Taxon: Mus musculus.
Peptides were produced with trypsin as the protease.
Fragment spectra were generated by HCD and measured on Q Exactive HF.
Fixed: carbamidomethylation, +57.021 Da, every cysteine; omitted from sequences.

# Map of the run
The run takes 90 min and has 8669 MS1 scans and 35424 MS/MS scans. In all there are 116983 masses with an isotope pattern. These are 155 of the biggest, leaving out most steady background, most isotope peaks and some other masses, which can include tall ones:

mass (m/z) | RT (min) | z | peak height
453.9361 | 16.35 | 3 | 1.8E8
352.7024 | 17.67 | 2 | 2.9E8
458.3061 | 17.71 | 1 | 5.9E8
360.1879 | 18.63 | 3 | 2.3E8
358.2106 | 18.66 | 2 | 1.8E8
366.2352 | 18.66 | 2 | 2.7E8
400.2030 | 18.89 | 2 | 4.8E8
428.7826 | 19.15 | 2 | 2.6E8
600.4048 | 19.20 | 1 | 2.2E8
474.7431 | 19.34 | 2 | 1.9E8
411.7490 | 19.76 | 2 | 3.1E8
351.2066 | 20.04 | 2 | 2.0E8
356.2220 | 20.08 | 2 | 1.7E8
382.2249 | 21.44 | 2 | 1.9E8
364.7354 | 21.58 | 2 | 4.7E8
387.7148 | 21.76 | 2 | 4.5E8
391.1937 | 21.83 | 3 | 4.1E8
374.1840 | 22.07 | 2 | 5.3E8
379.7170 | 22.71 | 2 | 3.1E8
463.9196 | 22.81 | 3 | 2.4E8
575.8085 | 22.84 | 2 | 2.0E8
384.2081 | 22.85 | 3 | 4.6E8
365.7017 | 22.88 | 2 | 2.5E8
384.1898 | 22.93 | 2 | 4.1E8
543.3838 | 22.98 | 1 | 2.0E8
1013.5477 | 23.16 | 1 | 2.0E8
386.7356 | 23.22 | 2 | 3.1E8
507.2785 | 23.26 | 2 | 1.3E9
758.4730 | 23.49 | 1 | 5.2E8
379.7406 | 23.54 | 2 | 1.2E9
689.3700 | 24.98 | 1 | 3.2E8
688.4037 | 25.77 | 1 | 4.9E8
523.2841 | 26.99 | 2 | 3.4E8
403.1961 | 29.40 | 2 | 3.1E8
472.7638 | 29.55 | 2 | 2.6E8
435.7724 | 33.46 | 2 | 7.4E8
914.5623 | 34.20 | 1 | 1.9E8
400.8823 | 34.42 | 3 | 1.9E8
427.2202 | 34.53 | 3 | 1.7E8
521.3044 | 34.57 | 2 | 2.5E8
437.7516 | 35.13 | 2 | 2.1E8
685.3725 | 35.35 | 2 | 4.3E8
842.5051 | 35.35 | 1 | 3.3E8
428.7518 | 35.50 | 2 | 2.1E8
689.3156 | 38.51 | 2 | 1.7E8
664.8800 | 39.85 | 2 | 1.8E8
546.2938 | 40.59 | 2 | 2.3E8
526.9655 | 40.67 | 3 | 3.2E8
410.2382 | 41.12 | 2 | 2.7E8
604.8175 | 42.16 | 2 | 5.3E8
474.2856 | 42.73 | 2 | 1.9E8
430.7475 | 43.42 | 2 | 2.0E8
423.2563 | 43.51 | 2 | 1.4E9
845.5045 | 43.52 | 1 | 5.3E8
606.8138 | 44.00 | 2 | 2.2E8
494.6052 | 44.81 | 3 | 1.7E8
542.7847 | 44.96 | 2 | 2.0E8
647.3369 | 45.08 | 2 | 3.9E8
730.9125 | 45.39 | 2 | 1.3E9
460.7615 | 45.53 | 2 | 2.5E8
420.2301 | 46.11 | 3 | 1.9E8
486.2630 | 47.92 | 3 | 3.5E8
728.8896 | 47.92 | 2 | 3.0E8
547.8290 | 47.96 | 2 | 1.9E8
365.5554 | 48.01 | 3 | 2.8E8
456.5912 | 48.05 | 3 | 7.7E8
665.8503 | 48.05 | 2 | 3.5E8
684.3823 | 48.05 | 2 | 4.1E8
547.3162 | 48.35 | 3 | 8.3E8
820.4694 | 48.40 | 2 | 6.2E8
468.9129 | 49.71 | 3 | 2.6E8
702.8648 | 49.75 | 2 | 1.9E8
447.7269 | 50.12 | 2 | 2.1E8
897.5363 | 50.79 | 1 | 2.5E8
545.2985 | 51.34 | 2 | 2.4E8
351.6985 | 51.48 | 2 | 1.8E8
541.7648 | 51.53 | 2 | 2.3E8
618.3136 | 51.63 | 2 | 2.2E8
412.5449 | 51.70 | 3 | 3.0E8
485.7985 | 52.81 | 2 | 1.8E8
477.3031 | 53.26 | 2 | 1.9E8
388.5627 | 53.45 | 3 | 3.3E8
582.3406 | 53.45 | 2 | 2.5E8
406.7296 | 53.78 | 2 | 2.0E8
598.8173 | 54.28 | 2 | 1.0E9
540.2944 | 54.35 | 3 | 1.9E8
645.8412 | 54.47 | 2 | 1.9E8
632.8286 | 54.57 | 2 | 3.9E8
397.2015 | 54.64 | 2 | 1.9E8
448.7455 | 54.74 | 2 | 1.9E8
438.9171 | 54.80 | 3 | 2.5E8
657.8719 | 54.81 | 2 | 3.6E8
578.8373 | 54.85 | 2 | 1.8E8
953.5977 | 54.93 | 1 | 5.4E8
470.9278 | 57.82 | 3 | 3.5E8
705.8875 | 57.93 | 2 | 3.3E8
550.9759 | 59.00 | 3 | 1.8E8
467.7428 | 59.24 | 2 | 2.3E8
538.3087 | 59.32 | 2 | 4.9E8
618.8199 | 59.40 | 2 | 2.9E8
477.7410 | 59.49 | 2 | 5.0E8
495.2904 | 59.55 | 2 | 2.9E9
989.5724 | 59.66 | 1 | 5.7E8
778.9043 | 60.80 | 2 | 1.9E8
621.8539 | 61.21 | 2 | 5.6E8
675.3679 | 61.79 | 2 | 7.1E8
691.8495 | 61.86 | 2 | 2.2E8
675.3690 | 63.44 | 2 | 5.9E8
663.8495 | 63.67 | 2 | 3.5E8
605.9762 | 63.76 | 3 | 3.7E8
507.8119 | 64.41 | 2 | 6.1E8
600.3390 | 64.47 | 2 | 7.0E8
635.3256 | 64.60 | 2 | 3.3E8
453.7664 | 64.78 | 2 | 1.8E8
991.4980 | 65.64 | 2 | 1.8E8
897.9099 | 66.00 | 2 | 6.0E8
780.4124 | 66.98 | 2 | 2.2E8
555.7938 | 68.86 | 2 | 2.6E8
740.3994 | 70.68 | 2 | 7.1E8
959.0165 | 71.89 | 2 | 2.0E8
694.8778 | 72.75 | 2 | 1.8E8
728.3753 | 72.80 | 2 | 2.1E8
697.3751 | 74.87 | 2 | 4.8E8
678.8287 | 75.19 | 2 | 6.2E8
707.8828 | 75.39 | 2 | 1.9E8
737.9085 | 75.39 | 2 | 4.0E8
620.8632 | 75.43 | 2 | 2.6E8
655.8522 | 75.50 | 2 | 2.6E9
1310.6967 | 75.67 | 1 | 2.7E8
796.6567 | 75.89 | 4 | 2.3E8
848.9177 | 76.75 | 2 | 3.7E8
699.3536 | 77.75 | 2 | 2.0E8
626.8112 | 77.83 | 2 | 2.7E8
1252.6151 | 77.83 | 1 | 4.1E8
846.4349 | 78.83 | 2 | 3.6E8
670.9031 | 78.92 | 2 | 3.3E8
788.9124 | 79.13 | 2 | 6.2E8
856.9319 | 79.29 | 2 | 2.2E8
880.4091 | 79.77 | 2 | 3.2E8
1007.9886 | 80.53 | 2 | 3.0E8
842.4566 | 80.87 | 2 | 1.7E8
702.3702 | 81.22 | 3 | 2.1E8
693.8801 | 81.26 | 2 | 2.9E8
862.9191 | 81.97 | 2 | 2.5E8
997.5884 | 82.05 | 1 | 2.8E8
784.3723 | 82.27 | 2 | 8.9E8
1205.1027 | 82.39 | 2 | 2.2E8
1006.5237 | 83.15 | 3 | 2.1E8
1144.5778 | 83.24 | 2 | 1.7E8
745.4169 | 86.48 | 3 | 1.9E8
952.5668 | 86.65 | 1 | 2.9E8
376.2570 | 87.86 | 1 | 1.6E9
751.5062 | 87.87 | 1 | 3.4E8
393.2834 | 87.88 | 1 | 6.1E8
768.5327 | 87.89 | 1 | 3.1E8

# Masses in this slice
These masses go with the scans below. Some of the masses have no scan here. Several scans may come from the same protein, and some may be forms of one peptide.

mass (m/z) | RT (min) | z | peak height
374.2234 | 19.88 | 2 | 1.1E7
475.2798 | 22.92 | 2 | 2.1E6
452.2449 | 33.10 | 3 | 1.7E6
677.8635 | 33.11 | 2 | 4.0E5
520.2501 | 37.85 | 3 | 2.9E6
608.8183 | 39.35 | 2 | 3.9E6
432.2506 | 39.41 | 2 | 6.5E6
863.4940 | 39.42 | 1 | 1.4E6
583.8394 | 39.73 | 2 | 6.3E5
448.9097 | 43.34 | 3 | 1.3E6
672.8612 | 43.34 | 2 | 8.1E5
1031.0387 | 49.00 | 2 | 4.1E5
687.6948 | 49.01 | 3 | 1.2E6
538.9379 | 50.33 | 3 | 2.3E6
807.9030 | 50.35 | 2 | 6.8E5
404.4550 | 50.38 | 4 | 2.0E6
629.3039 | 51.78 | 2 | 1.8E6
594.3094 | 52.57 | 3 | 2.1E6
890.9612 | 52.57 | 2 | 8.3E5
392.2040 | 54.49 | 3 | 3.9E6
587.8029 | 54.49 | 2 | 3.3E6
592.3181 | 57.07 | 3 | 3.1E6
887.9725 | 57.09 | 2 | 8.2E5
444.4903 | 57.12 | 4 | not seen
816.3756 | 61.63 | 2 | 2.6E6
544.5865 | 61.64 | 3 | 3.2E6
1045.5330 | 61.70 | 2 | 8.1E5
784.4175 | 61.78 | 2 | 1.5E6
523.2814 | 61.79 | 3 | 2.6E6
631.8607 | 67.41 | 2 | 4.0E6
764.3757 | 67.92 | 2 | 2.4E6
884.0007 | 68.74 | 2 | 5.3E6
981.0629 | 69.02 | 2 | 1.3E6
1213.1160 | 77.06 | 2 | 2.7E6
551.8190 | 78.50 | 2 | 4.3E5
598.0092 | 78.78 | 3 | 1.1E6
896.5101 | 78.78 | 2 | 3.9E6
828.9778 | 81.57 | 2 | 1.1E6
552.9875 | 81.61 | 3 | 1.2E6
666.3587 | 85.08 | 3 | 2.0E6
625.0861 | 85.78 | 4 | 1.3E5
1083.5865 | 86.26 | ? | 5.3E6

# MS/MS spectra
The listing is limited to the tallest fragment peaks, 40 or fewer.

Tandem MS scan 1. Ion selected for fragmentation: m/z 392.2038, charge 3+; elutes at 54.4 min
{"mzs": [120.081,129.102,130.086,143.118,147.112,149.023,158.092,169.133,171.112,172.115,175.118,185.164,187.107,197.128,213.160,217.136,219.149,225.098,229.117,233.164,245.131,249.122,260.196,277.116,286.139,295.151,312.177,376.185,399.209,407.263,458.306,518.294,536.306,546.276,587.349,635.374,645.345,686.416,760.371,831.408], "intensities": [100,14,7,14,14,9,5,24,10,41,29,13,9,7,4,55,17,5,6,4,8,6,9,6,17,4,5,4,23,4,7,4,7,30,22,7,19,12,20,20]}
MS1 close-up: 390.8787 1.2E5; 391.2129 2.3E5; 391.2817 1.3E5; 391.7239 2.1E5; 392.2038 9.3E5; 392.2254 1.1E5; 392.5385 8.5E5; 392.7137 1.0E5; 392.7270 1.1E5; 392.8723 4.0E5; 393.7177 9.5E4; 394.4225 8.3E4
Fragment assignments: 120.08 imm(F), 143.12 internal VA-CO, 158.09 y(1)-NH3+, 171.11 internal VA, 175.12 y(1)+, 185.16 internal IV-CO, 213.16 internal IV, 217.14 a(2)+, 225.10 internal SH, 245.13 b(2)+, 286.14 internal VAD, 295.15 y(2)-NH3+, 312.18 y(2)+, 399.21 y(3)+, 546.28 y(4)+, 645.35 y(5)+, 760.37 y(6)+, 831.41 y(7)+
Call: MIVADVFSHR (99%)

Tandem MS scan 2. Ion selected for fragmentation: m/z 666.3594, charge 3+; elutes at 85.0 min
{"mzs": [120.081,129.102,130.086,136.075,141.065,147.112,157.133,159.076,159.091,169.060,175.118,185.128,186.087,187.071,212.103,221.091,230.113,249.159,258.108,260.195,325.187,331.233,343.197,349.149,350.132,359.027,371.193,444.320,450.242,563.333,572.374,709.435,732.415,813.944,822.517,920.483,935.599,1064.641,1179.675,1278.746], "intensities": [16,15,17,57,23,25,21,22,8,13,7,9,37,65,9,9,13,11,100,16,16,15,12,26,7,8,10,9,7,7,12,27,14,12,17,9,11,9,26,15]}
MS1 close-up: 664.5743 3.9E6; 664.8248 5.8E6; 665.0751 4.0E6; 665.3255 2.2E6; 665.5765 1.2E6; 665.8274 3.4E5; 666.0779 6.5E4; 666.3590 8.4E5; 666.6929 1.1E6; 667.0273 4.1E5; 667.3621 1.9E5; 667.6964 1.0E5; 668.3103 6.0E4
Fragment assignments: 129.10 y(1)-H2O+, 130.09 y(1)-NH3+, 136.08 imm(Y), 147.11 y(1)+, 157.13 internal AL-CO, 159.08 a(2)+, 169.06 b(2)-H2O+, 185.13 internal AL, 186.09 internal GQ, 187.07 b(2)+, 221.09 internal YG, 230.11 a(3)+, 258.11 b(3)+, 260.20 y(2)+, 331.23 y(3)+, 343.20 a(4)+, 349.15 internal YGQ, 371.19 b(4)+, 444.32 y(4)+, 450.24 internal HQLA, 572.37 y(5)+, 709.44 y(6)+, 732.42 y(13)++, 813.94 y(14)++, 822.52 y(7)+, 935.60 y(8)+, 1064.64 y(9)+, 1179.68 y(10)+, 1278.75 y(11)+
Call: ADALYGQVDELLHQLALK (99%)

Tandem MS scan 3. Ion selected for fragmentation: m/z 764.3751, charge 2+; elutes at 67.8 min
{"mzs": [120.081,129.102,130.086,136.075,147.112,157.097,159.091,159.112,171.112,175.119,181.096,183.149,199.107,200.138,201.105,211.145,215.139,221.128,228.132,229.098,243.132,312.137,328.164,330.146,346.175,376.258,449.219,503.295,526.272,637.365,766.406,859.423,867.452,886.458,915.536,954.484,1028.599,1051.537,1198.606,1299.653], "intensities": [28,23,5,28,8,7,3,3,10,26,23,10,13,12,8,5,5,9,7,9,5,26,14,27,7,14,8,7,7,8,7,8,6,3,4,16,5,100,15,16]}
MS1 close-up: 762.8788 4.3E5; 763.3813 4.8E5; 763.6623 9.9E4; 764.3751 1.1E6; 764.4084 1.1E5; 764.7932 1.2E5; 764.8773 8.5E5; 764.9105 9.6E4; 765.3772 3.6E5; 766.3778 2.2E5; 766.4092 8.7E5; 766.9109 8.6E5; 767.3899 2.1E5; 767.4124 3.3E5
Fragment assignments: 120.08 imm(F), 136.08 imm(Y), 171.11 internal PT-CO, 175.12 y(1)+, 181.10 internal PT-H2O, 199.11 internal PT, 201.11 a(2)+, 229.10 b(2)+, 312.14 b(3)-H2O+, 328.16 internal PTF-H2O, 330.15 b(3)+, 346.18 internal PTF, 526.27 y(9)++, 637.37 y(5)+, 766.41 y(6)+, 867.45 y(7)+, 954.48 y(8)+, 1051.54 y(9)+, 1198.61 y(10)+, 1299.65 y(11)+
Call: MPTFPSTESVYLR (99%)

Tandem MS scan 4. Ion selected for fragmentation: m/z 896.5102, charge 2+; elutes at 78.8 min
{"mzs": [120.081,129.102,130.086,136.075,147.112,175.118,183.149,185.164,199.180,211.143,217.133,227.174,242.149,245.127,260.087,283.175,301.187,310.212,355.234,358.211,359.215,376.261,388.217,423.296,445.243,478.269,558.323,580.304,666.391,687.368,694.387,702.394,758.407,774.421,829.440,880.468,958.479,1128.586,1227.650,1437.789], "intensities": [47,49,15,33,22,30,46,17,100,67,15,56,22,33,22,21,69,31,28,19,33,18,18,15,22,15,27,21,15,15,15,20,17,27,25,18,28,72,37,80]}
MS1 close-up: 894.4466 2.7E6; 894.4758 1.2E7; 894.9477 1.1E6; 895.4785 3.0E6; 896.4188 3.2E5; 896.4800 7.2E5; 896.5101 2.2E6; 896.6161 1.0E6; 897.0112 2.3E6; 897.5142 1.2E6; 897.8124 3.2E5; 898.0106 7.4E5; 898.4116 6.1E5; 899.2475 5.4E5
Fragment assignments: 129.10 y(1)-H2O+, 130.09 y(1)-NH3+, 147.11 y(1)+, 183.15 internal PL-CO, 199.18 a(2)+, 211.14 internal PL, 227.17 b(2)+, 242.15 internal LQ, 283.18 y(3)-H2O+, 301.19 y(3)+, 310.21 internal PLV, 355.23 b(3)+, 388.22 y(4)+, 445.24 y(5)+, 558.32 y(6)+, 687.37 y(7)+, 758.41 y(8)+, 774.42 y(16)-H2O++, 829.44 y(9)+, 958.48 y(10)+, 1128.59 y(12)+, 1227.65 y(13)+, 1437.79 y(15)+
Call: LLQPLVGLEAAELGSPGK (99%)

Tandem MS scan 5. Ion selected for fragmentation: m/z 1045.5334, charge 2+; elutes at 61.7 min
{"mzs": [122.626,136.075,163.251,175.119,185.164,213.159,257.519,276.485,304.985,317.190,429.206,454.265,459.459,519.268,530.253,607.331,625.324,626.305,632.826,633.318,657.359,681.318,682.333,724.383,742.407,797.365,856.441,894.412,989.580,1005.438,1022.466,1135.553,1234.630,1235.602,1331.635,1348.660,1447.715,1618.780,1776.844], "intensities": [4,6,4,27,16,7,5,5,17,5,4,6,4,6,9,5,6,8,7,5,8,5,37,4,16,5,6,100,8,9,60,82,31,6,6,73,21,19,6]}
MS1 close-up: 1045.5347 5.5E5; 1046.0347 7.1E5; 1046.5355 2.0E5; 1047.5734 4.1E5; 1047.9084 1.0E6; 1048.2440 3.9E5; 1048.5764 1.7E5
Fragment assignments: 136.08 imm(Y), 175.12 y(1)+, 185.16 a(2)+, 213.16 b(2)+, 317.19 y(3)+, 454.27 b(5)-H2O+, 519.27 y(5)+, 625.32 b(7)-H2O+, 626.31 b(7)-NH3+, 682.33 y(6)+, 724.38 y(13)++, 742.41 b(8)+, 797.37 y(7)+, 856.44 b(9)+, 894.41 y(8)+, 1005.44 y(9)-NH3+, 1022.47 y(9)+, 1135.55 y(10)+, 1234.63 y(11)+, 1331.64 y(12)-NH3+, 1348.66 y(12)+, 1447.72 y(13)+, 1618.78 y(15)+, 1776.84 y(17)+
Call: VLTGTGNVNVIQPDYAMAAR (99%)

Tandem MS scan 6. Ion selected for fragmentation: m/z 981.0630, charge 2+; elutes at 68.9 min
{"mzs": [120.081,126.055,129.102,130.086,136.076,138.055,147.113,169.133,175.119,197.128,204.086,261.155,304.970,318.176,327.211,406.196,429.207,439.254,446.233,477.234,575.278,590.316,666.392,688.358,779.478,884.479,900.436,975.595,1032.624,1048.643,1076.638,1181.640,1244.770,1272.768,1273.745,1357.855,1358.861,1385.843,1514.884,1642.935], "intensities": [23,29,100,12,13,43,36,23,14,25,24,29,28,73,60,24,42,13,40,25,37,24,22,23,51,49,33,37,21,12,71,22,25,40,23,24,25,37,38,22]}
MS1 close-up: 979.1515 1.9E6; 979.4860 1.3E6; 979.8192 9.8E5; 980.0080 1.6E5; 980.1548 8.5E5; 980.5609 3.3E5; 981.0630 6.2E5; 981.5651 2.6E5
Fragment assignments: 129.10 y(1)-H2O+, 130.09 y(1)-NH3+, 147.11 y(1)+, 169.13 internal PV-CO, 197.13 internal PV, 261.16 y(2)+, 318.18 y(3)+, 327.21 b(3)+, 429.21 y(4)-NH3+, 439.25 internal ELPV, 446.23 y(4)+, 575.28 y(5)+, 666.39 b(6)+, 688.36 y(6)+, 779.48 b(7)+, 884.48 y(8)+, 975.60 b(9)+, 1048.64 a(10)+, 1076.64 b(10)+, 1181.64 y(11)+, 1244.77 a(12)+, 1272.77 b(12)+, 1357.86 a(13)+, 1358.86 a(13)+ isotope, 1385.84 b(13)+, 1514.88 b(14)+, 1642.94 b(15)+
Call: GLRPLELPVTPVIEQGNK at M+1 (99%)

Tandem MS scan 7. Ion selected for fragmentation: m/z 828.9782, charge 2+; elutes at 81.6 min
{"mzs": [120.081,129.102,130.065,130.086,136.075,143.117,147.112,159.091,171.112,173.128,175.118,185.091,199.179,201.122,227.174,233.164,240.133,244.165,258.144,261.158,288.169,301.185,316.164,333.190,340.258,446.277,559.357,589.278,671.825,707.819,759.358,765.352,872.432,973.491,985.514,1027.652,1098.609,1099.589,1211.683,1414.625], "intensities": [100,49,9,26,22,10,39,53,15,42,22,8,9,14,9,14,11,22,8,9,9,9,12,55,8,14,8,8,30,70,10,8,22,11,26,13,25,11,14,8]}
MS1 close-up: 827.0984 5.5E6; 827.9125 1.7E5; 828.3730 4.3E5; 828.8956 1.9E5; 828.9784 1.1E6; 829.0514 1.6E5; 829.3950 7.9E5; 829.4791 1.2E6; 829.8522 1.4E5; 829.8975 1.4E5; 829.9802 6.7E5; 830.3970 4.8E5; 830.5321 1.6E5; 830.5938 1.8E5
Fragment assignments: 129.10 y(1)-H2O+, 130.09 y(1)-NH3+, 143.12 a(2)+, 147.11 y(1)+, 159.09 imm(W), 171.11 b(2)+, 199.18 internal LI-CO, 227.17 internal LI, 240.13 b(3)-H2O+, 258.14 b(3)+, 316.16 y(2)-NH3+, 333.19 y(2)+, 340.26 internal LIL, 446.28 y(3)+, 559.36 y(4)+, 872.43 b(8)+, 985.51 b(9)+, 1027.65 y(8)+, 1098.61 b(10)+, 1211.68 b(11)+
Call: LGSDEKELILLLWK (99%)

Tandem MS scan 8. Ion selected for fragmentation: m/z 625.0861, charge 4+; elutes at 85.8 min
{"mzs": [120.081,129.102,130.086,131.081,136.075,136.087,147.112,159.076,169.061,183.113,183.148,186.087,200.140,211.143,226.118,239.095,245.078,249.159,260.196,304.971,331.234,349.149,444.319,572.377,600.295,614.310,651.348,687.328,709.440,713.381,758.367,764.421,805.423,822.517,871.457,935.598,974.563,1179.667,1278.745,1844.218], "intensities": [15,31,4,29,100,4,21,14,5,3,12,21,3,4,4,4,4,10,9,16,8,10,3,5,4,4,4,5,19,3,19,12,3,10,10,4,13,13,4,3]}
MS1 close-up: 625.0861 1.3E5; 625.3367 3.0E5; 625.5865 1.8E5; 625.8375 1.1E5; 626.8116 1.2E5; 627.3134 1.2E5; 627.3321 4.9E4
Against scan 2, the neutral mass is about 500.26 Da heavier. Shared peaks include that scan's y(3)+, y(4)+, y(5)+, y(6)+, y(7)+, y(8)+, y(10)+ and y(11)+. Shifted by that mass: that scan's b(2)+ to 687.33 (b(7)+ here), b(3)+ to 758.37 (b(8)+ here), b(4)+ to 871.46 (b(9)+ here).
Fragment assignments: 129.10 y(1)-H2O+, 130.09 y(1)-NH3+, 131.08 a(2)+, 136.08 imm(Y), 147.11 y(1)+, 159.08 b(2)+, 186.09 internal GQ, 200.14 internal KA, 245.08 internal DE, 260.20 y(2)+, 331.23 y(3)+, 349.15 internal YGQ, 444.32 y(4)+, 572.38 y(5)+, 687.33 b(7)+, 709.44 y(6)+, 758.37 b(8)+, 805.42 y(14)-NH3++, 822.52 y(7)+, 871.46 b(9)+, 935.60 y(8)+, 1179.67 y(10)+, 1278.75 y(11)+
Call: SAVDKADALYGQVDELLHQLALK (99%)

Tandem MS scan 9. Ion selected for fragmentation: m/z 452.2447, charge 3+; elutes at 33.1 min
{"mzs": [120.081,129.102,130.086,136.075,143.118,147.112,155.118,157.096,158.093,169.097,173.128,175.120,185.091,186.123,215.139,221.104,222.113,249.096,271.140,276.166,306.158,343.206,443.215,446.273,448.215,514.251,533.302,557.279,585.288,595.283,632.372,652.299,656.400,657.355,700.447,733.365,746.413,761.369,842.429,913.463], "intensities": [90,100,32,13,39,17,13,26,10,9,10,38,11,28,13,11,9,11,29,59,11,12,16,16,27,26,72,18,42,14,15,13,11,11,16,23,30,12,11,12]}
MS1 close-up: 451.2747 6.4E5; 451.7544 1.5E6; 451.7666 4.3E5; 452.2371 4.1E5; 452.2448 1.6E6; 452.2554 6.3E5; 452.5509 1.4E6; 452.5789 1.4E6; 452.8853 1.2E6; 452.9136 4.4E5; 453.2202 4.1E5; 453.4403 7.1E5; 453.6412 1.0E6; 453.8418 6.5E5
Fragment assignments: 158.09 y(1)-NH3+, 175.12 y(1)+, 222.11 y(3)++, 306.16 y(2)+, 443.22 y(3)+, 514.25 y(4)+, 585.29 y(5)+, 657.36 b(7)+, 842.43 y(8)+, 913.46 y(9)+
Call: KAEIAGSIAAHMR (99%)
Further peaks fit a co-eluting peptide: GVNVSALSR/2 at m/z 451.75, with 157.10 b(2)+, 271.14 b(3)+, 446.27 y(4)+, 533.30 y(5)+, 632.37 y(6)+, 746.41 y(7)+

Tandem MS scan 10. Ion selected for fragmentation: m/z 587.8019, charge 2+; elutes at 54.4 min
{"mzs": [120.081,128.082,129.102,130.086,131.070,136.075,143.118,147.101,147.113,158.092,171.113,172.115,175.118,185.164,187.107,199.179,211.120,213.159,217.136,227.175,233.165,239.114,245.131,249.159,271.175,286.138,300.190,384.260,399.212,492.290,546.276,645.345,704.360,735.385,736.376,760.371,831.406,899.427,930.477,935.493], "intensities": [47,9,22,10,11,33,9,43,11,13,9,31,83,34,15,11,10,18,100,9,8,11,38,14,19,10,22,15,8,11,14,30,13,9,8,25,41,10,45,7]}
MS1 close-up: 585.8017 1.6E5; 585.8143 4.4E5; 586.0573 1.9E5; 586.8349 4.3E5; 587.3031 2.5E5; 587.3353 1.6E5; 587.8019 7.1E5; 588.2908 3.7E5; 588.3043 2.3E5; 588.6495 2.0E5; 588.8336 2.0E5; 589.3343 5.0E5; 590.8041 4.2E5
Same neutral mass as scan 1, at another charge and at about the same time. Recurring here: scan 1's b(2)+, y(1)+, y(3)+, y(4)+, y(5)+, y(6)+ and y(7)+.
Fragment assignments: 120.08 imm(F), 143.12 internal VA-CO, 158.09 y(1)-NH3+, 171.11 internal VA, 175.12 y(1)+, 185.16 internal IV-CO, 213.16 internal IV, 217.14 a(2)+, 245.13 b(2)+, 286.14 internal VAD, 399.21 y(3)+, 546.28 y(4)+, 645.35 y(5)+, 760.37 y(6)+, 831.41 y(7)+, 930.48 y(8)+
Call: MIVADVFSHR (99%)

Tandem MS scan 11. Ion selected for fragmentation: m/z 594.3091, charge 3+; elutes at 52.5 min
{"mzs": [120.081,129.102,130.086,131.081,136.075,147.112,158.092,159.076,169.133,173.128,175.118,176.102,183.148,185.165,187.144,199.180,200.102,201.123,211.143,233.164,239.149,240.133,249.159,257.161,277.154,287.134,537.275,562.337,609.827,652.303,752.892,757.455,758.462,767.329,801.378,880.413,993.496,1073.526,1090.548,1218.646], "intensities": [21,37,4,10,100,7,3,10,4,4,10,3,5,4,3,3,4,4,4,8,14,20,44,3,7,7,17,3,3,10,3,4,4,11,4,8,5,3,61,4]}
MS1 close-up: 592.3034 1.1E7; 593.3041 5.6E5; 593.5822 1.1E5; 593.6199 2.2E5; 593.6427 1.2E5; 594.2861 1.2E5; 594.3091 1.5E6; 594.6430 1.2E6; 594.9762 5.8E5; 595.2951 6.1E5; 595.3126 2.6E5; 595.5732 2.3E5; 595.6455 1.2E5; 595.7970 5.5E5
Fragment assignments: 120.08 imm(F), 131.08 internal SA-CO, 136.08 imm(Y), 158.09 y(1)-NH3+, 159.08 internal SA, 173.13 internal LS-CO, 175.12 y(1)+, 183.15 internal PL-CO, 200.10 internal AQ, 201.12 internal LS, 211.14 internal PL, 249.16 a(2)+, 257.16 internal QK, 277.15 b(2)+, 287.13 internal SAQ, 537.28 y(4)+, 609.83 y(10)++, 652.30 y(5)+, 752.89 y(13)++, 767.33 y(6)+, 880.41 y(7)+, 993.50 y(8)+, 1073.53 y(9)-NH3+, 1090.55 y(9)+, 1218.65 y(10)+
Call: YLSAQKPLLN(deam)DSQFR (99%)

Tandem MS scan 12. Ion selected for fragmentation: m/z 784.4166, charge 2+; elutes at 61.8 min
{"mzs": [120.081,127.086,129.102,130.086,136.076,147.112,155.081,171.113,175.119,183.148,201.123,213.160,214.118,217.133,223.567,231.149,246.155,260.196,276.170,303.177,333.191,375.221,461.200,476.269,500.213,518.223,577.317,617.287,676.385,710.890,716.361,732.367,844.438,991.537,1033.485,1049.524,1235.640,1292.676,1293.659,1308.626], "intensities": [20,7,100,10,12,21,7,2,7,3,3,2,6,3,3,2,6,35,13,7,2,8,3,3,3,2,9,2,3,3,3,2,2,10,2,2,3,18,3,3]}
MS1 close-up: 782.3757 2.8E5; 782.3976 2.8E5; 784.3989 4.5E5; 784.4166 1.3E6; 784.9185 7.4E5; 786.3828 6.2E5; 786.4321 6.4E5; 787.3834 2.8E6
Fragment assignments: 120.08 imm(F), 127.09 internal GP-CO, 129.10 y(1)-H2O+, 130.09 y(1)-NH3+, 147.11 y(1)+, 155.08 internal GP, 201.12 internal VT, 260.20 y(2)+, 276.17 b(2)+, 333.19 b(3)+, 375.22 y(3)+, 461.20 internal PFTD, 476.27 y(4)+, 577.32 b(5)+, 676.39 y(6)+, 710.89 y(13)++, 991.54 b(9)+, 1235.64 y(11)+, 1292.68 y(12)+, 1308.63 b(12)+
Call: FKGPFTDVVTTN(deam)LK (99%)

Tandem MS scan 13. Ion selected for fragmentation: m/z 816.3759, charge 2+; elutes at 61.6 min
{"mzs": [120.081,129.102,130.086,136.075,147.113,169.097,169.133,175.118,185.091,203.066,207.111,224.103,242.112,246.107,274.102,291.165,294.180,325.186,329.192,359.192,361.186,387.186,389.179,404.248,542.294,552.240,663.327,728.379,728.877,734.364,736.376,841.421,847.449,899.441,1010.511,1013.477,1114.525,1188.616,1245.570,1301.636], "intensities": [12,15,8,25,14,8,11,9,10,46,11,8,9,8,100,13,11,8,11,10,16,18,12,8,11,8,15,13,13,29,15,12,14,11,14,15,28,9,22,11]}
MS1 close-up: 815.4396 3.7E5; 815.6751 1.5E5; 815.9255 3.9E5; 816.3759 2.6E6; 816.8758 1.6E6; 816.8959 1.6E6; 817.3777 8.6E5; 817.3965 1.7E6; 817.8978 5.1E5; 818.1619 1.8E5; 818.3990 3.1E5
Fragment assignments: 120.08 imm(F), 129.10 y(1)-H2O+, 130.09 y(1)-NH3+, 136.08 imm(Y), 147.11 y(1)+, 203.07 b(2)+, 246.11 a(3)+, 274.10 b(3)+, 294.18 y(2)+, 359.19 a(4)+, 387.19 b(4)+, 542.29 y(4)+, 736.38 y(6)+, 899.44 y(7)+, 1013.48 y(8)+, 1114.53 y(9)+, 1245.57 y(10)+
Call: SDALMTNYGHTFFK (99%)
Further peaks fit a co-eluting peptide: YAPSGFYIASGDISGK/2 at m/z 816.89, with 291.17 y(3)+, 404.25 y(4)+, 663.33 y(7)+, 734.36 y(8)+, 847.45 y(9)+, 1010.51 y(10)+, 1301.64 y(13)+

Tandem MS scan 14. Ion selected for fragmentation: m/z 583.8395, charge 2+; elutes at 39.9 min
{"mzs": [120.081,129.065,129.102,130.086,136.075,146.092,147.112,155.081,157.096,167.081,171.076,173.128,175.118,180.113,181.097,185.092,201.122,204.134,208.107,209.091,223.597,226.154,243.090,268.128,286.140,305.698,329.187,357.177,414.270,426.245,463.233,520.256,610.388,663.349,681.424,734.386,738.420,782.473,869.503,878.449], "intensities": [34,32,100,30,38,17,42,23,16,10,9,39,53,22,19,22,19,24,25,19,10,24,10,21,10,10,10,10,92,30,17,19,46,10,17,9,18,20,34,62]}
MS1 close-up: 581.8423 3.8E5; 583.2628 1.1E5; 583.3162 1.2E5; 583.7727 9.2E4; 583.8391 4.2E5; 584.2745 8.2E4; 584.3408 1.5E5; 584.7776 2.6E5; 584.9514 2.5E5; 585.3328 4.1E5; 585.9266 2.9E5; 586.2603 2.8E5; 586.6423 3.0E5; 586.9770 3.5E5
Fragment assignments: 129.10 y(1)-H2O+, 130.09 y(1)-NH3+, 147.11 y(1)+, 173.13 a(2)+, 201.12 b(2)+, 268.13 internal TPS-H2O, 286.14 internal TPS, 305.70 y(6)++, 357.18 internal PSTA, 414.27 y(4)+, 610.39 y(6)+, 681.42 y(7)+, 782.47 y(8)+, 869.50 y(9)+
Call: VTPSTAPVPGLK (99%)

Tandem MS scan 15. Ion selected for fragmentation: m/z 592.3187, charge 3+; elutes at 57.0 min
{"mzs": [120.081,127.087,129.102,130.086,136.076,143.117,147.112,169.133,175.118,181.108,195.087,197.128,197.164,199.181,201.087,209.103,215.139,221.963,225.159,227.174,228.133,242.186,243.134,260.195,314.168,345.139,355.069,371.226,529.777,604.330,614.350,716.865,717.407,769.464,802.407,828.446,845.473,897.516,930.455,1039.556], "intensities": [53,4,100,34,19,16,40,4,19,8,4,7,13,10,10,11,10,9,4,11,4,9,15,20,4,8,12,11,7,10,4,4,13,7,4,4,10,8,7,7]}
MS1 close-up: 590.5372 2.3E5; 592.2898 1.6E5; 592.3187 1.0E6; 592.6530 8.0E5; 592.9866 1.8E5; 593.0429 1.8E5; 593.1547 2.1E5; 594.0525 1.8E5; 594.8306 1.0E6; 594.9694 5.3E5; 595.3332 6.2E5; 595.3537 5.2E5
Fragment assignments: 120.08 imm(F), 129.10 y(1)-H2O+, 130.09 y(1)-NH3+, 147.11 y(1)+, 195.09 internal GH, 201.09 internal EA, 215.14 internal LE-CO, 225.16 b(2)-NH3+, 242.19 b(2)+, 243.13 internal LE, 260.20 y(2)+, 314.17 internal LEA, 345.14 internal SQE, 371.23 b(3)+, 529.78 b(9)++, 604.33 y(5)+, 717.41 y(6)+, 828.45 y(7)-NH3+, 845.47 y(7)+, 1039.56 y(9)+
Call: KLEAFFGHQLSQEIK (99%)

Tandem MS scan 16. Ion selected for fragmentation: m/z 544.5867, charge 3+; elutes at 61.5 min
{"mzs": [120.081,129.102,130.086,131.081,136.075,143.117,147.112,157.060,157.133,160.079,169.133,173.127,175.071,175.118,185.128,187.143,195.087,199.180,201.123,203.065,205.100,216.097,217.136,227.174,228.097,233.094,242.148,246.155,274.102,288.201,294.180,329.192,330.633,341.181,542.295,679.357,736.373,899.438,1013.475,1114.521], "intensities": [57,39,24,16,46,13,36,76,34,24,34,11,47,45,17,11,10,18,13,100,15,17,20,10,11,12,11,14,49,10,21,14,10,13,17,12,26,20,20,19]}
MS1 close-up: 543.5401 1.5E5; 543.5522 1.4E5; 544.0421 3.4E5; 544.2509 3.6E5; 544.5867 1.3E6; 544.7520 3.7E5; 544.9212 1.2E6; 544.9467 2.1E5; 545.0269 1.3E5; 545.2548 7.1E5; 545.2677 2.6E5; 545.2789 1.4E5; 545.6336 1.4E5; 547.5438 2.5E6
Same neutral mass as scan 13, in a different charge state and at about the same time. Shared peaks include that scan's b(3)+, y(1)+, y(2)+, y(4)+, y(6)+, y(7)+, y(8)+ and y(9)+.
Fragment assignments: 120.08 imm(F), 129.10 y(1)-H2O+, 130.09 y(1)-NH3+, 136.08 imm(Y), 147.11 y(1)+, 157.13 internal AL-CO, 175.07 a(2)+, 185.13 internal AL, 195.09 internal GH, 203.07 b(2)+, 205.10 internal MT-CO, 216.10 internal TN, 233.09 internal MT, 274.10 b(3)+, 294.18 y(2)+, 542.30 y(4)+, 679.36 y(5)+, 736.37 y(6)+, 899.44 y(7)+, 1013.48 y(8)+, 1114.52 y(9)+
Call: SDALMTNYGHTFFK (99%)

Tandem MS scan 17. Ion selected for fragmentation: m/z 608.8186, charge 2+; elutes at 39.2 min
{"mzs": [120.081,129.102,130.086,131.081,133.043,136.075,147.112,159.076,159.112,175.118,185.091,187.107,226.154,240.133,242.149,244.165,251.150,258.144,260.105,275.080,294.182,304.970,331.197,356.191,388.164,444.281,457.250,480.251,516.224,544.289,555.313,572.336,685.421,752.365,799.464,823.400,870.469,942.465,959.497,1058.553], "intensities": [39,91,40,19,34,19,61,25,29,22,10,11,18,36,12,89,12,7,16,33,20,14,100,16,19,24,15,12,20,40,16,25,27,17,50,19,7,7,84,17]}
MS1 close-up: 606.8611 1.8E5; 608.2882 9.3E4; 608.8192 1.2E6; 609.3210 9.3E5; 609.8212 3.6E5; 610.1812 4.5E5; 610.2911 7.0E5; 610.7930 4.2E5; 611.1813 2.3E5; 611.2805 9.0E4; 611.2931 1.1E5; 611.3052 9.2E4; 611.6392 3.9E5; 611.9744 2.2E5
Fragment assignments: 129.10 y(1)-H2O+, 130.09 y(1)-NH3+, 131.08 a(2)+, 133.04 imm(C(cam)), 147.11 y(1)+, 159.08 b(2)+, 159.11 internal SV-CO, 185.09 internal SP, 187.11 internal SV, 226.15 y(2)-H2O+, 240.13 b(3)-H2O+, 242.15 internal LQ, 244.17 y(2)+, 258.14 b(3)+, 260.11 internal VC, 275.08 internal CN, 331.20 y(3)+, 356.19 internal NLQ, 388.16 internal CNL, 444.28 y(4)+, 480.25 y(8)++, 516.22 internal CNLQ, 555.31 y(5)-NH3+, 572.34 y(5)+, 685.42 y(6)+, 799.46 y(7)+, 942.47 y(8)-NH3+, 959.50 y(8)+
Call: ASVCNLQISPK (99%)

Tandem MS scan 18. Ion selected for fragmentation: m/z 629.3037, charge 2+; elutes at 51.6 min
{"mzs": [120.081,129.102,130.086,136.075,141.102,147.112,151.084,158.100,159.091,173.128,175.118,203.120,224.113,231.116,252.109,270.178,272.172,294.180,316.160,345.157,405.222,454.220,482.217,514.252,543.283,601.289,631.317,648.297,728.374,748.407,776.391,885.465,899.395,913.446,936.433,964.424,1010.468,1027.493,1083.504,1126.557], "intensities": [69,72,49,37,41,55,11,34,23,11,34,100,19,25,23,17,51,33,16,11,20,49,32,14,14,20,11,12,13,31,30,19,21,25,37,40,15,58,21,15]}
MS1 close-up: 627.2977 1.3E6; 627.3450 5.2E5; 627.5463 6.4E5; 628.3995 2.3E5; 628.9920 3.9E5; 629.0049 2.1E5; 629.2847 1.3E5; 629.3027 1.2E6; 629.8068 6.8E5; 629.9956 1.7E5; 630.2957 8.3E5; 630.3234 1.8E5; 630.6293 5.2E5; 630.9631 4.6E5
Fragment assignments: 129.10 y(1)-H2O+, 130.09 y(1)-NH3+, 147.11 y(1)+, 316.16 y(5)-NH3++, 345.16 b(3)+, 454.22 a(4)+, 482.22 b(4)+, 631.32 y(5)-NH3+, 776.39 y(6)+, 913.45 y(7)+
Call: ALCHQDCILK (55%); something else (45%)

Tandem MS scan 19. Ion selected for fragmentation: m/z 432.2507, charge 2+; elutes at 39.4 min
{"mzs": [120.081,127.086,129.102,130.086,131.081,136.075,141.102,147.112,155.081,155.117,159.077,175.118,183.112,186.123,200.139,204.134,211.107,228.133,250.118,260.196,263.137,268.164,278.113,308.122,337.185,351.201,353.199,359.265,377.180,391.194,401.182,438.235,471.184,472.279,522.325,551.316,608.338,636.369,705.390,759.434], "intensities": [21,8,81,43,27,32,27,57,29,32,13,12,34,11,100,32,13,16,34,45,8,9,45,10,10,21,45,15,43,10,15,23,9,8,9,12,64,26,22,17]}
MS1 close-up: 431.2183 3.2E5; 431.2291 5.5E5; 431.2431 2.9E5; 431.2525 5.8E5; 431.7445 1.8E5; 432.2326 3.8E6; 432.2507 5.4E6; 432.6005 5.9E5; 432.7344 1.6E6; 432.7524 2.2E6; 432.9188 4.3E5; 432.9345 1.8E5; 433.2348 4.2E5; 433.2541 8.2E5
Fragment assignments: 129.10 y(1)-H2O+, 130.09 y(1)-NH3+, 136.08 imm(Y), 147.11 y(1)+, 200.14 a(2)+, 211.11 b(2)-NH3+, 228.13 b(2)+, 260.20 y(2)+, 359.27 y(3)+, 377.18 internal NYV, 391.19 internal INY, 522.33 y(4)+, 636.37 y(5)+
Call: NINYVLK (99%)
Further peaks fit a co-eluting peptide: GTPGLSFGK/2 at m/z 432.23, with 159.08 b(2)+, 204.13 y(2)+, 351.20 y(3)+, 438.24 y(4)+, 551.32 y(5)+, 608.34 y(6)+, 705.39 y(7)+

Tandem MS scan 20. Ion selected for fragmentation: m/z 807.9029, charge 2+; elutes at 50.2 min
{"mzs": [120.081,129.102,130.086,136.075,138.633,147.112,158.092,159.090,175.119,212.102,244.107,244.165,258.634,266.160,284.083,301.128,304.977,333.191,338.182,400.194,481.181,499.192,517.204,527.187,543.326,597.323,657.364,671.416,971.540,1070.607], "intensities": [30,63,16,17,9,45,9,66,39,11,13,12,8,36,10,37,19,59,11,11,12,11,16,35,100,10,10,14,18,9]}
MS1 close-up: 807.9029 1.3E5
Fragment assignments: 129.10 y(1)-H2O+, 130.09 y(1)-NH3+, 136.08 imm(Y), 147.11 y(1)+, 159.09 imm(W), 244.11 internal GW, 266.16 internal HK, 284.08 b(3)-H2O+, 301.13 internal YH, 333.19 y(2)+, 400.19 internal VYH, 527.19 b(5)-H2O+, 543.33 y(4)+, 657.36 y(10)++, 671.42 y(5)+, 971.54 y(7)+, 1070.61 y(8)+
Call: EGDGWVYHKPLWK (99%)

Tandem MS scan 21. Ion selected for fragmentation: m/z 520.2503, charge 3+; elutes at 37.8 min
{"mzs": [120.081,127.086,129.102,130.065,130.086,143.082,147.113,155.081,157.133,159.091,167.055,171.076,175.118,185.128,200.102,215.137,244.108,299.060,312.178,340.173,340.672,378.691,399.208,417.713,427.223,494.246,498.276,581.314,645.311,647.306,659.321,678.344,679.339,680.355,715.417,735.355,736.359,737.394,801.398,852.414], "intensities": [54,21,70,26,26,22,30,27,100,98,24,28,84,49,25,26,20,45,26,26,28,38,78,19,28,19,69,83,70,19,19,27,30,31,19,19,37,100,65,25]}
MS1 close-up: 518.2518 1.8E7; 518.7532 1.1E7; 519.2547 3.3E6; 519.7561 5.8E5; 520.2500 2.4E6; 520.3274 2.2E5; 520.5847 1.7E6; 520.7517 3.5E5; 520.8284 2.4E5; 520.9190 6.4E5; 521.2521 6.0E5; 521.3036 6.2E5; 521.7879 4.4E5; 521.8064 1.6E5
Fragment assignments: 129.10 y(1)-H2O+, 130.09 y(1)-NH3+, 147.11 y(1)+, 159.09 imm(W), 340.17 y(6)++, 679.34 y(6)+
Call: GIQQGPSPDWGTTSK (75%); something else (25%)

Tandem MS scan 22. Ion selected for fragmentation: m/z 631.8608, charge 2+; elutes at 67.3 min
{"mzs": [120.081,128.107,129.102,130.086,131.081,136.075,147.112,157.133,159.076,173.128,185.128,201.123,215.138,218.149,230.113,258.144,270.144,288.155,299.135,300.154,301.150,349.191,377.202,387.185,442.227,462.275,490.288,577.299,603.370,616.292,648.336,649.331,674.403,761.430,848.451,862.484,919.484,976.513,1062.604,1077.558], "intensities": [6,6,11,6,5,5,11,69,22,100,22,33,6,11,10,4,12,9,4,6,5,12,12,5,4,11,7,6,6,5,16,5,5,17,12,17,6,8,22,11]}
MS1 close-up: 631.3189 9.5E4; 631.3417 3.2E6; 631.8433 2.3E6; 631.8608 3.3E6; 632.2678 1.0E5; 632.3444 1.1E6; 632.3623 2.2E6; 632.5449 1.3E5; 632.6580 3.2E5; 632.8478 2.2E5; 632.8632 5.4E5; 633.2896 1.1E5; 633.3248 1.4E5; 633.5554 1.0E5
Fragment assignments: 129.10 y(1)-H2O+, 130.09 y(1)-NH3+, 131.08 internal SA-CO, 147.11 y(1)+, 159.08 internal SA, 173.13 a(2)+, 201.12 b(2)+, 215.14 internal LT, 258.14 y(2)-H2O+, 270.14 b(3)-H2O+, 288.16 b(3)+, 377.20 y(3)+, 490.29 y(4)+, 603.37 y(5)+, 674.40 y(6)+, 761.43 y(7)+, 862.48 y(8)+, 1062.60 y(10)+
Call: SISLTSALLTEK (99%)
Further peaks fit a co-eluting peptide: AITGASLADIMAK/2 at m/z 631.34, with 185.13 b(2)+, 218.15 y(2)+, 349.19 y(3)+, 462.28 y(4)+, 577.30 y(5)+, 648.34 y(6)+, 848.45 y(8)+, 919.48 y(9)+, 976.51 y(10)+, 1077.56 y(11)+

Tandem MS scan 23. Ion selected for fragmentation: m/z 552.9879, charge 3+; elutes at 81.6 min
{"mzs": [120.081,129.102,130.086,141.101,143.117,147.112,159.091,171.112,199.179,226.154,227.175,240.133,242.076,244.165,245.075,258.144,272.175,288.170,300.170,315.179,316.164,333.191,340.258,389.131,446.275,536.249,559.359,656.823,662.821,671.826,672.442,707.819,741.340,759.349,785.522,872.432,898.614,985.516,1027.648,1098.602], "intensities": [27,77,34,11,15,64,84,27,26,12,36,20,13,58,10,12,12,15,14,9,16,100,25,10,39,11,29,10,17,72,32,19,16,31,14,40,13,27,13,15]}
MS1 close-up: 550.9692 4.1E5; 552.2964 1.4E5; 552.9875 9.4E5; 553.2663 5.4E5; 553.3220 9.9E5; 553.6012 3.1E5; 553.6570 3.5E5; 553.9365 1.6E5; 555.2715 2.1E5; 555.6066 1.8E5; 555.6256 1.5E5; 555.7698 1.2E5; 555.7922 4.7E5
Same neutral mass as scan 7, in a different charge state and at about the same time. Shared peaks include that scan's b(8)+, b(9)+, b(10)+, y(1)+, y(2)+, y(3)+, y(4)+ and y(8)+.
Fragment assignments: 129.10 y(1)-H2O+, 130.09 y(1)-NH3+, 143.12 a(2)+, 147.11 y(1)+, 159.09 imm(W), 171.11 b(2)+, 199.18 internal LI-CO, 227.18 internal LI, 240.13 b(3)-H2O+, 245.08 internal DE, 258.14 b(3)+, 272.18 internal LW-CO, 300.17 internal LW, 315.18 y(2)-H2O+, 316.16 y(2)-NH3+, 333.19 y(2)+, 340.26 internal LIL, 389.13 internal GSDE, 446.28 y(3)+, 559.36 y(4)+, 672.44 y(5)+, 741.34 b(7)-H2O+, 759.35 b(7)+, 785.52 y(6)+, 872.43 b(8)+, 898.61 y(7)+, 985.52 b(9)+, 1027.65 y(8)+, 1098.60 b(10)+
Call: LGSDEKELILLLWK (99%)

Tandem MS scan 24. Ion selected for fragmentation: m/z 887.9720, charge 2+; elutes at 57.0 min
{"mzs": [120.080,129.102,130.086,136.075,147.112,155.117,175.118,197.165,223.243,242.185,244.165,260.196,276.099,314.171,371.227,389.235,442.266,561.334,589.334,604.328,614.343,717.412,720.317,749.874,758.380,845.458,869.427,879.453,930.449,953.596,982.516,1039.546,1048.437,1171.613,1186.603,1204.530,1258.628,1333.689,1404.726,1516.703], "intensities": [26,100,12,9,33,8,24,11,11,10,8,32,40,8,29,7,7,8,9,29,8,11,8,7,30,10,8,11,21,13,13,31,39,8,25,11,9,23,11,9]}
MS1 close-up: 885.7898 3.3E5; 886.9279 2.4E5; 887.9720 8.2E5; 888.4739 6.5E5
The same neutral mass as scan 15, in a different charge state and at about the same time. Recurring here: that scan's b(2)+, b(3)+, y(1)+, y(2)+, y(5)+, y(6)+, y(7)+ and y(9)+.
Fragment assignments: 120.08 imm(F), 129.10 y(1)-H2O+, 130.09 y(1)-NH3+, 147.11 y(1)+, 242.19 b(2)+, 260.20 y(2)+, 314.17 internal LEA, 371.23 b(3)+, 389.24 y(3)+, 442.27 b(4)+, 561.33 a(5)+, 589.33 b(5)+, 604.33 y(5)+, 717.41 y(6)+, 749.87 b(13)-NH3++, 758.38 b(13)++, 845.46 y(7)+, 879.45 prec-NH3++, 982.52 y(8)+, 1039.55 y(9)+, 1171.61 b(10)+, 1186.60 y(10)+, 1333.69 y(11)+, 1404.73 y(12)+
Call: KLEAFFGHQLSQEIK (99%)

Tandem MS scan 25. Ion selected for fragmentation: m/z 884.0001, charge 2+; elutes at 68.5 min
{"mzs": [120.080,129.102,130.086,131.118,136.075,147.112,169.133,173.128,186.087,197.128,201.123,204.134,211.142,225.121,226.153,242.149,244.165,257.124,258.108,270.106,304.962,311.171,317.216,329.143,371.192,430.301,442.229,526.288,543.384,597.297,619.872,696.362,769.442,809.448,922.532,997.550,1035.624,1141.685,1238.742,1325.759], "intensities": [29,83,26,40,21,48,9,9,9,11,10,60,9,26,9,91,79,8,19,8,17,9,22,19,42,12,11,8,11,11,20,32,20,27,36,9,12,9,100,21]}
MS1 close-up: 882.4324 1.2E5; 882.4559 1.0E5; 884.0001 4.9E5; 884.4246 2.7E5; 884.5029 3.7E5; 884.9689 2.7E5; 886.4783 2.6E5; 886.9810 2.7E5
Fragment assignments: 129.10 y(1)-H2O+, 130.09 y(1)-NH3+, 147.11 y(1)+, 204.13 y(2)+, 225.12 b(2)-NH3+, 242.15 b(2)+, 257.12 internal QQ, 258.11 internal QE, 317.22 y(3)+, 329.14 internal QEA, 371.19 b(3)+, 430.30 y(4)+, 442.23 b(4)+, 543.38 y(5)+, 597.30 internal PGSVQQ, 619.87 y(12)++, 1141.69 y(11)+, 1238.74 y(12)+, 1325.76 y(13)+
Call: LQEASPGSVQQVLLIGK (99%)

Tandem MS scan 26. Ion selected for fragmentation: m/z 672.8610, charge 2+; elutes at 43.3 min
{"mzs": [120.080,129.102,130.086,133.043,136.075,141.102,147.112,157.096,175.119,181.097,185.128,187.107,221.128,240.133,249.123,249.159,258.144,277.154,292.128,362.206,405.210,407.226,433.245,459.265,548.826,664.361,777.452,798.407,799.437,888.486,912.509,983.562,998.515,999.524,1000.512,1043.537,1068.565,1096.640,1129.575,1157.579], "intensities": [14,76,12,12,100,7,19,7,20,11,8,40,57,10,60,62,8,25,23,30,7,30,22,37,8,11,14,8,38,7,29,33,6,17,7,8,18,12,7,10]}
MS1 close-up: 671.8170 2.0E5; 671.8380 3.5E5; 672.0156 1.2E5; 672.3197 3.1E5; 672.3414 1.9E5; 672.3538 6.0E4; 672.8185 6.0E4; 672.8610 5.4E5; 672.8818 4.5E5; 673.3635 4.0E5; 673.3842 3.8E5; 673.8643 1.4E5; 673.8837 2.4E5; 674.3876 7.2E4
Fragment assignments: 129.10 y(1)-H2O+, 130.09 y(1)-NH3+, 136.08 imm(Y), 147.11 y(1)+, 249.16 a(2)+, 277.15 b(2)+, 405.21 internal LYQ, 407.23 y(3)+, 664.36 y(5)+, 777.45 y(6)+, 888.49 y(7)-NH3+, 1068.57 y(8)+
Call: YLYQIEKPYK (99%)

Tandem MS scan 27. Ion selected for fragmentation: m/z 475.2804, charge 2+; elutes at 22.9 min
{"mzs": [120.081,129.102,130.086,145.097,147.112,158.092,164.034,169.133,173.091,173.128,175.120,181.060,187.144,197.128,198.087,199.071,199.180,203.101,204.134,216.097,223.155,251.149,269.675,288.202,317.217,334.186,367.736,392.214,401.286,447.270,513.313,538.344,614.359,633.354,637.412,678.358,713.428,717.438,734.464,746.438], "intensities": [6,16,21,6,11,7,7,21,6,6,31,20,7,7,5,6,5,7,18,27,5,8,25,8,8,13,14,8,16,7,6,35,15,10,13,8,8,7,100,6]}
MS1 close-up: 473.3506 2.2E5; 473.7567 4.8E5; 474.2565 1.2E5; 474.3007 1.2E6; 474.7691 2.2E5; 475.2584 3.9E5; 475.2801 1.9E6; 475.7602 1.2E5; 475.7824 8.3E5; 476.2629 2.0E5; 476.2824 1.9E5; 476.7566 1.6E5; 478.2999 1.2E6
Fragment assignments: 158.09 y(1)-NH3+, 169.13 internal PV-CO, 175.12 y(1)+, 197.13 internal PV, 198.09 b(2)-H2O+, 199.07 b(2)-NH3+, 216.10 b(2)+, 223.16 internal HI-CO, 251.15 internal HI, 269.68 y(4)++, 288.20 y(2)+, 334.19 internal PVH, 367.74 y(6)++, 401.29 y(3)+, 447.27 internal PVHI, 538.34 y(4)+, 637.41 y(5)+, 717.44 y(6)-NH3+, 734.46 y(6)+
Call: SQPVHILR (99%)

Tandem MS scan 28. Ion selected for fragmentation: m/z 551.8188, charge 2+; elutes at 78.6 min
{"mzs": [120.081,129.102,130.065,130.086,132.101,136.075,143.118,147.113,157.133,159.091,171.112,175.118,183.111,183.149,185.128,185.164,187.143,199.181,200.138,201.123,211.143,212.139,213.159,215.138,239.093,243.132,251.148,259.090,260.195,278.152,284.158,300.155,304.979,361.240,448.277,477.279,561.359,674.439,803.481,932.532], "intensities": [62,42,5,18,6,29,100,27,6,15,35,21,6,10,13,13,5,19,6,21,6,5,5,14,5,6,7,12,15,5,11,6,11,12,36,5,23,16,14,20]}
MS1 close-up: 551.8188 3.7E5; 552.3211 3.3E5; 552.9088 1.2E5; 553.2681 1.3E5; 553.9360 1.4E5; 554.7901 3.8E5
Fragment assignments: 129.10 y(1)-H2O+, 130.09 y(1)-NH3+, 143.12 a(2)+, 147.11 y(1)+, 171.11 b(2)+, 183.11 internal IS-H2O, 187.14 internal TL-CO, 201.12 internal IS, 215.14 internal TL, 243.13 internal LE, 259.09 internal EE, 260.20 y(2)+, 300.16 b(3)+, 361.24 y(3)+, 448.28 y(4)+, 561.36 y(5)+, 674.44 y(6)+, 803.48 y(7)+, 932.53 y(8)+
Call: GLEELISTLK (99%)

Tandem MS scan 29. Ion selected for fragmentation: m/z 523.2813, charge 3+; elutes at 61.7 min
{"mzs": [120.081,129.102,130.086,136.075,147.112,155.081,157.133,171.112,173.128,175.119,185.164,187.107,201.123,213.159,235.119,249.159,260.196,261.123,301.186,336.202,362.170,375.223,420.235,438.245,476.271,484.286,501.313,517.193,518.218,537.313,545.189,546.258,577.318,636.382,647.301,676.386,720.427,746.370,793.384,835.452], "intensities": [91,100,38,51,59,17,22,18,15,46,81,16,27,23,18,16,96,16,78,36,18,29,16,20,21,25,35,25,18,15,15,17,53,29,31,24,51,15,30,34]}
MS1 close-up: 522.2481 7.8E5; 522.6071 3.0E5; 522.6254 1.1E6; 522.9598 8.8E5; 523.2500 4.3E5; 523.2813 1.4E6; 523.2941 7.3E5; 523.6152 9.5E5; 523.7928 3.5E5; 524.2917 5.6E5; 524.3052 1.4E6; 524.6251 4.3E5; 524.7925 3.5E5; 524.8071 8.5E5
The same neutral mass as scan 12, at another charge and at about the same time. Shared peaks include that scan's b(5)+, y(1)+, y(2)+, y(3)+, y(4)+ and y(6)+.
Fragment assignments: 120.08 imm(F), 129.10 y(1)-H2O+, 130.09 y(1)-NH3+, 147.11 y(1)+, 260.20 y(2)+, 375.22 y(3)+, 476.27 y(4)+, 577.32 b(5)+, 676.39 y(6)+, 793.38 b(7)+
Call: FKGPFTDVVTTN(deam)LK (99%)

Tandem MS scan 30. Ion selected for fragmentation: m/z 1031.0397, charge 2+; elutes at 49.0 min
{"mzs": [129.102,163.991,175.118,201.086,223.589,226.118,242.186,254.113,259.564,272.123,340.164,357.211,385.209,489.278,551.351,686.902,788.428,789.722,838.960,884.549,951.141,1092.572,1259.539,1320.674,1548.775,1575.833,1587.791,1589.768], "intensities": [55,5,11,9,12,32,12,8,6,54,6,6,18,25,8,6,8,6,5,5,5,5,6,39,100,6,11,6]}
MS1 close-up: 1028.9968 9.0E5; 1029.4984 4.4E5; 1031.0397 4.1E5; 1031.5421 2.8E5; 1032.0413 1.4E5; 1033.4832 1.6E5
Fragment assignments: 175.12 y(1)+, 201.09 b(2)+, 242.19 internal LK, 254.11 b(3)-H2O+, 272.12 b(3)+, 357.21 a(4)+, 385.21 b(4)+, 1320.67 y(12)+, 1548.78 y(14)+
Call: EAALKPMPATNNTATLYVR (90%)

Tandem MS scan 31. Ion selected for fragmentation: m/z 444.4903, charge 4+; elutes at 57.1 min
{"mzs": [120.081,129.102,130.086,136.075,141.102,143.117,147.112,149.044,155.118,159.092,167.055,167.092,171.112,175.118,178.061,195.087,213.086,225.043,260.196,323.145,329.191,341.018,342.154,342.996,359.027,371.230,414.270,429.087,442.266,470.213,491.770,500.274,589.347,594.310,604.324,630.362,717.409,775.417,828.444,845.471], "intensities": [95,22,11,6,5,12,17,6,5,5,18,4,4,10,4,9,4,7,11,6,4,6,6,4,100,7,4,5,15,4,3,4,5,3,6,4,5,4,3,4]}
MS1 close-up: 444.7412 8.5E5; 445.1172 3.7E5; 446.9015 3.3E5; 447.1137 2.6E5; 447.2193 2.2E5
Same neutral mass as scan 15, in a different charge state and at about the same time. The peaks in common include that scan's b(3)+, y(1)+, y(2)+, y(5)+, y(6)+ and y(7)+.
Fragment assignments: 120.08 imm(F), 129.10 y(1)-H2O+, 130.09 y(1)-NH3+, 147.11 y(1)+, 167.09 internal GH-CO, 195.09 internal GH, 260.20 y(2)+, 323.15 internal GHQ, 342.15 internal FGH, 371.23 b(3)+, 414.27 a(4)+, 442.27 b(4)+, 470.21 internal FGHQ, 491.77 y(8)++, 500.27 y(4)-NH3+, 604.32 y(5)+, 717.41 y(6)+, 775.42 b(7)-H2O+, 828.44 y(7)-NH3+, 845.47 y(7)+
Call: KLEAFFGHQLSQEIK (99%)

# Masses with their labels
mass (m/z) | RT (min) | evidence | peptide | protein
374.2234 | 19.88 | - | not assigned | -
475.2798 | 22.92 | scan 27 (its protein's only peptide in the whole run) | SQPVHILR | Grb10 (rests on one peptide)
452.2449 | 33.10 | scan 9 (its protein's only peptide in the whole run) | KAEIAGSIAAHMR | Sco1 (rests on one peptide)
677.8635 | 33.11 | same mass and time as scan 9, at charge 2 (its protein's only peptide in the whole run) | KAEIAGSIAAHMR | Sco1 (rests on one peptide)
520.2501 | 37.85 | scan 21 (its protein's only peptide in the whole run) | GIQQGPSPDWGTTSK (uncertain) | Zfp317, if the peptide is right (rests on one peptide)
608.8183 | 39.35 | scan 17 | ASVCNLQISPK | Pik3c2a
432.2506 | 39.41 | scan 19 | NINYVLK | Plekhg4
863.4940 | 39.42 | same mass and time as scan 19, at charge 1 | NINYVLK | Plekhg4
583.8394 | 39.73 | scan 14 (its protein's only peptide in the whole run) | VTPSTAPVPGLK | Stk36 (rests on one peptide)
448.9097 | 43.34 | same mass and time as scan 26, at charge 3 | YLYQIEKPYK | Pik3c2a
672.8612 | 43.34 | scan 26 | YLYQIEKPYK | Pik3c2a
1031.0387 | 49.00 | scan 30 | EAALKPMPATNNTATLYVR | Plekhg4
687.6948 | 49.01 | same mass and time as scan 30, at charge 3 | EAALKPMPATNNTATLYVR | Plekhg4
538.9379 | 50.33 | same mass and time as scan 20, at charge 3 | EGDGWVYHKPLWK | Osbpl11
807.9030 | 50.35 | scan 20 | EGDGWVYHKPLWK | Osbpl11
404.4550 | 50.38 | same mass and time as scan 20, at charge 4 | EGDGWVYHKPLWK | Osbpl11
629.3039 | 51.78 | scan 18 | ALCHQDCILK (uncertain) | a variant or close relative of Nlrp4c, if the peptide is right
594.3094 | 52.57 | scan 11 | YLSAQKPLLN(deam)DSQFR | Cpt2
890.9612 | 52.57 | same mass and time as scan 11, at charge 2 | YLSAQKPLLN(deam)DSQFR | Cpt2
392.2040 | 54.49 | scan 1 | MIVADVFSHR | Usp11
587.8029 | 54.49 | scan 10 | MIVADVFSHR | Usp11
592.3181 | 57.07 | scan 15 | KLEAFFGHQLSQEIK | Nlrp4c (or a close relative)
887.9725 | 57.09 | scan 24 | KLEAFFGHQLSQEIK | Nlrp4c (or a close relative)
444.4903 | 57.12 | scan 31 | KLEAFFGHQLSQEIK | Nlrp4c (or a close relative)
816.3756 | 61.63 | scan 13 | SDALMTNYGHTFFK | Plekhg4
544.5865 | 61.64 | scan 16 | SDALMTNYGHTFFK | Plekhg4
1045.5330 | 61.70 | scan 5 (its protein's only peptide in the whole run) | VLTGTGNVNVIQPDYAMAAR | Mtg1 (rests on one peptide)
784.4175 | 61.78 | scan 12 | FKGPFTDVVTTN(deam)LK | Vapa
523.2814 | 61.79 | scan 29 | FKGPFTDVVTTN(deam)LK | Vapa
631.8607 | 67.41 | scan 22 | SISLTSALLTEK | Clip1
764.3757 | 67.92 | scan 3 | MPTFPSTESVYLR | Pik3c2a
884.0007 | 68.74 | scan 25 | LQEASPGSVQQVLLIGK | Plekhg4
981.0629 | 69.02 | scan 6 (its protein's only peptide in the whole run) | GLRPLELPVTPVIEQGNK at M+1 | Spindoc (rests on one peptide)
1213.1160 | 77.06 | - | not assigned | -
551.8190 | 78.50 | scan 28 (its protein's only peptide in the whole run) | GLEELISTLK | Cep290 (rests on one peptide)
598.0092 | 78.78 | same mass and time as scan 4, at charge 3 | LLQPLVGLEAAELGSPGK | Plekhg4
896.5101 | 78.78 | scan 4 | LLQPLVGLEAAELGSPGK | Plekhg4
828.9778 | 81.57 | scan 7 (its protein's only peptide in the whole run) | LGSDEKELILLLWK | Esrp1 (rests on one peptide)
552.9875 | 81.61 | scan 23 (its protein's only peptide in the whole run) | LGSDEKELILLLWK | Esrp1 (rests on one peptide)
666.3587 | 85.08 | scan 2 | ADALYGQVDELLHQLALK | Plekhg4
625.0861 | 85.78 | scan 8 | SAVDKADALYGQVDELLHQLALK | Plekhg4
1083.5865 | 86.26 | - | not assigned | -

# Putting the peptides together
- Scans 2, 4, 8, 13, 16, 19, 25 and 30: 7 peptides of Pleckstrin homology domain containing, family G (with RhoGef domain) member 4 (Plekhg4, A0A1L1SU27). These scans cover residues 298-314, 447-469, 540-557, 672-690, 860-873 and 1094-1100 of its 1217 residues.
- Scans 3, 17 and 26: 3 peptides of Phosphatidylinositol 4-phosphate 3-kinase C2 domain-containing subunit alpha (Pik3c2a, Q61194). These scans cover residues 176-188, 253-263 and 534-543 of its 1686 residues.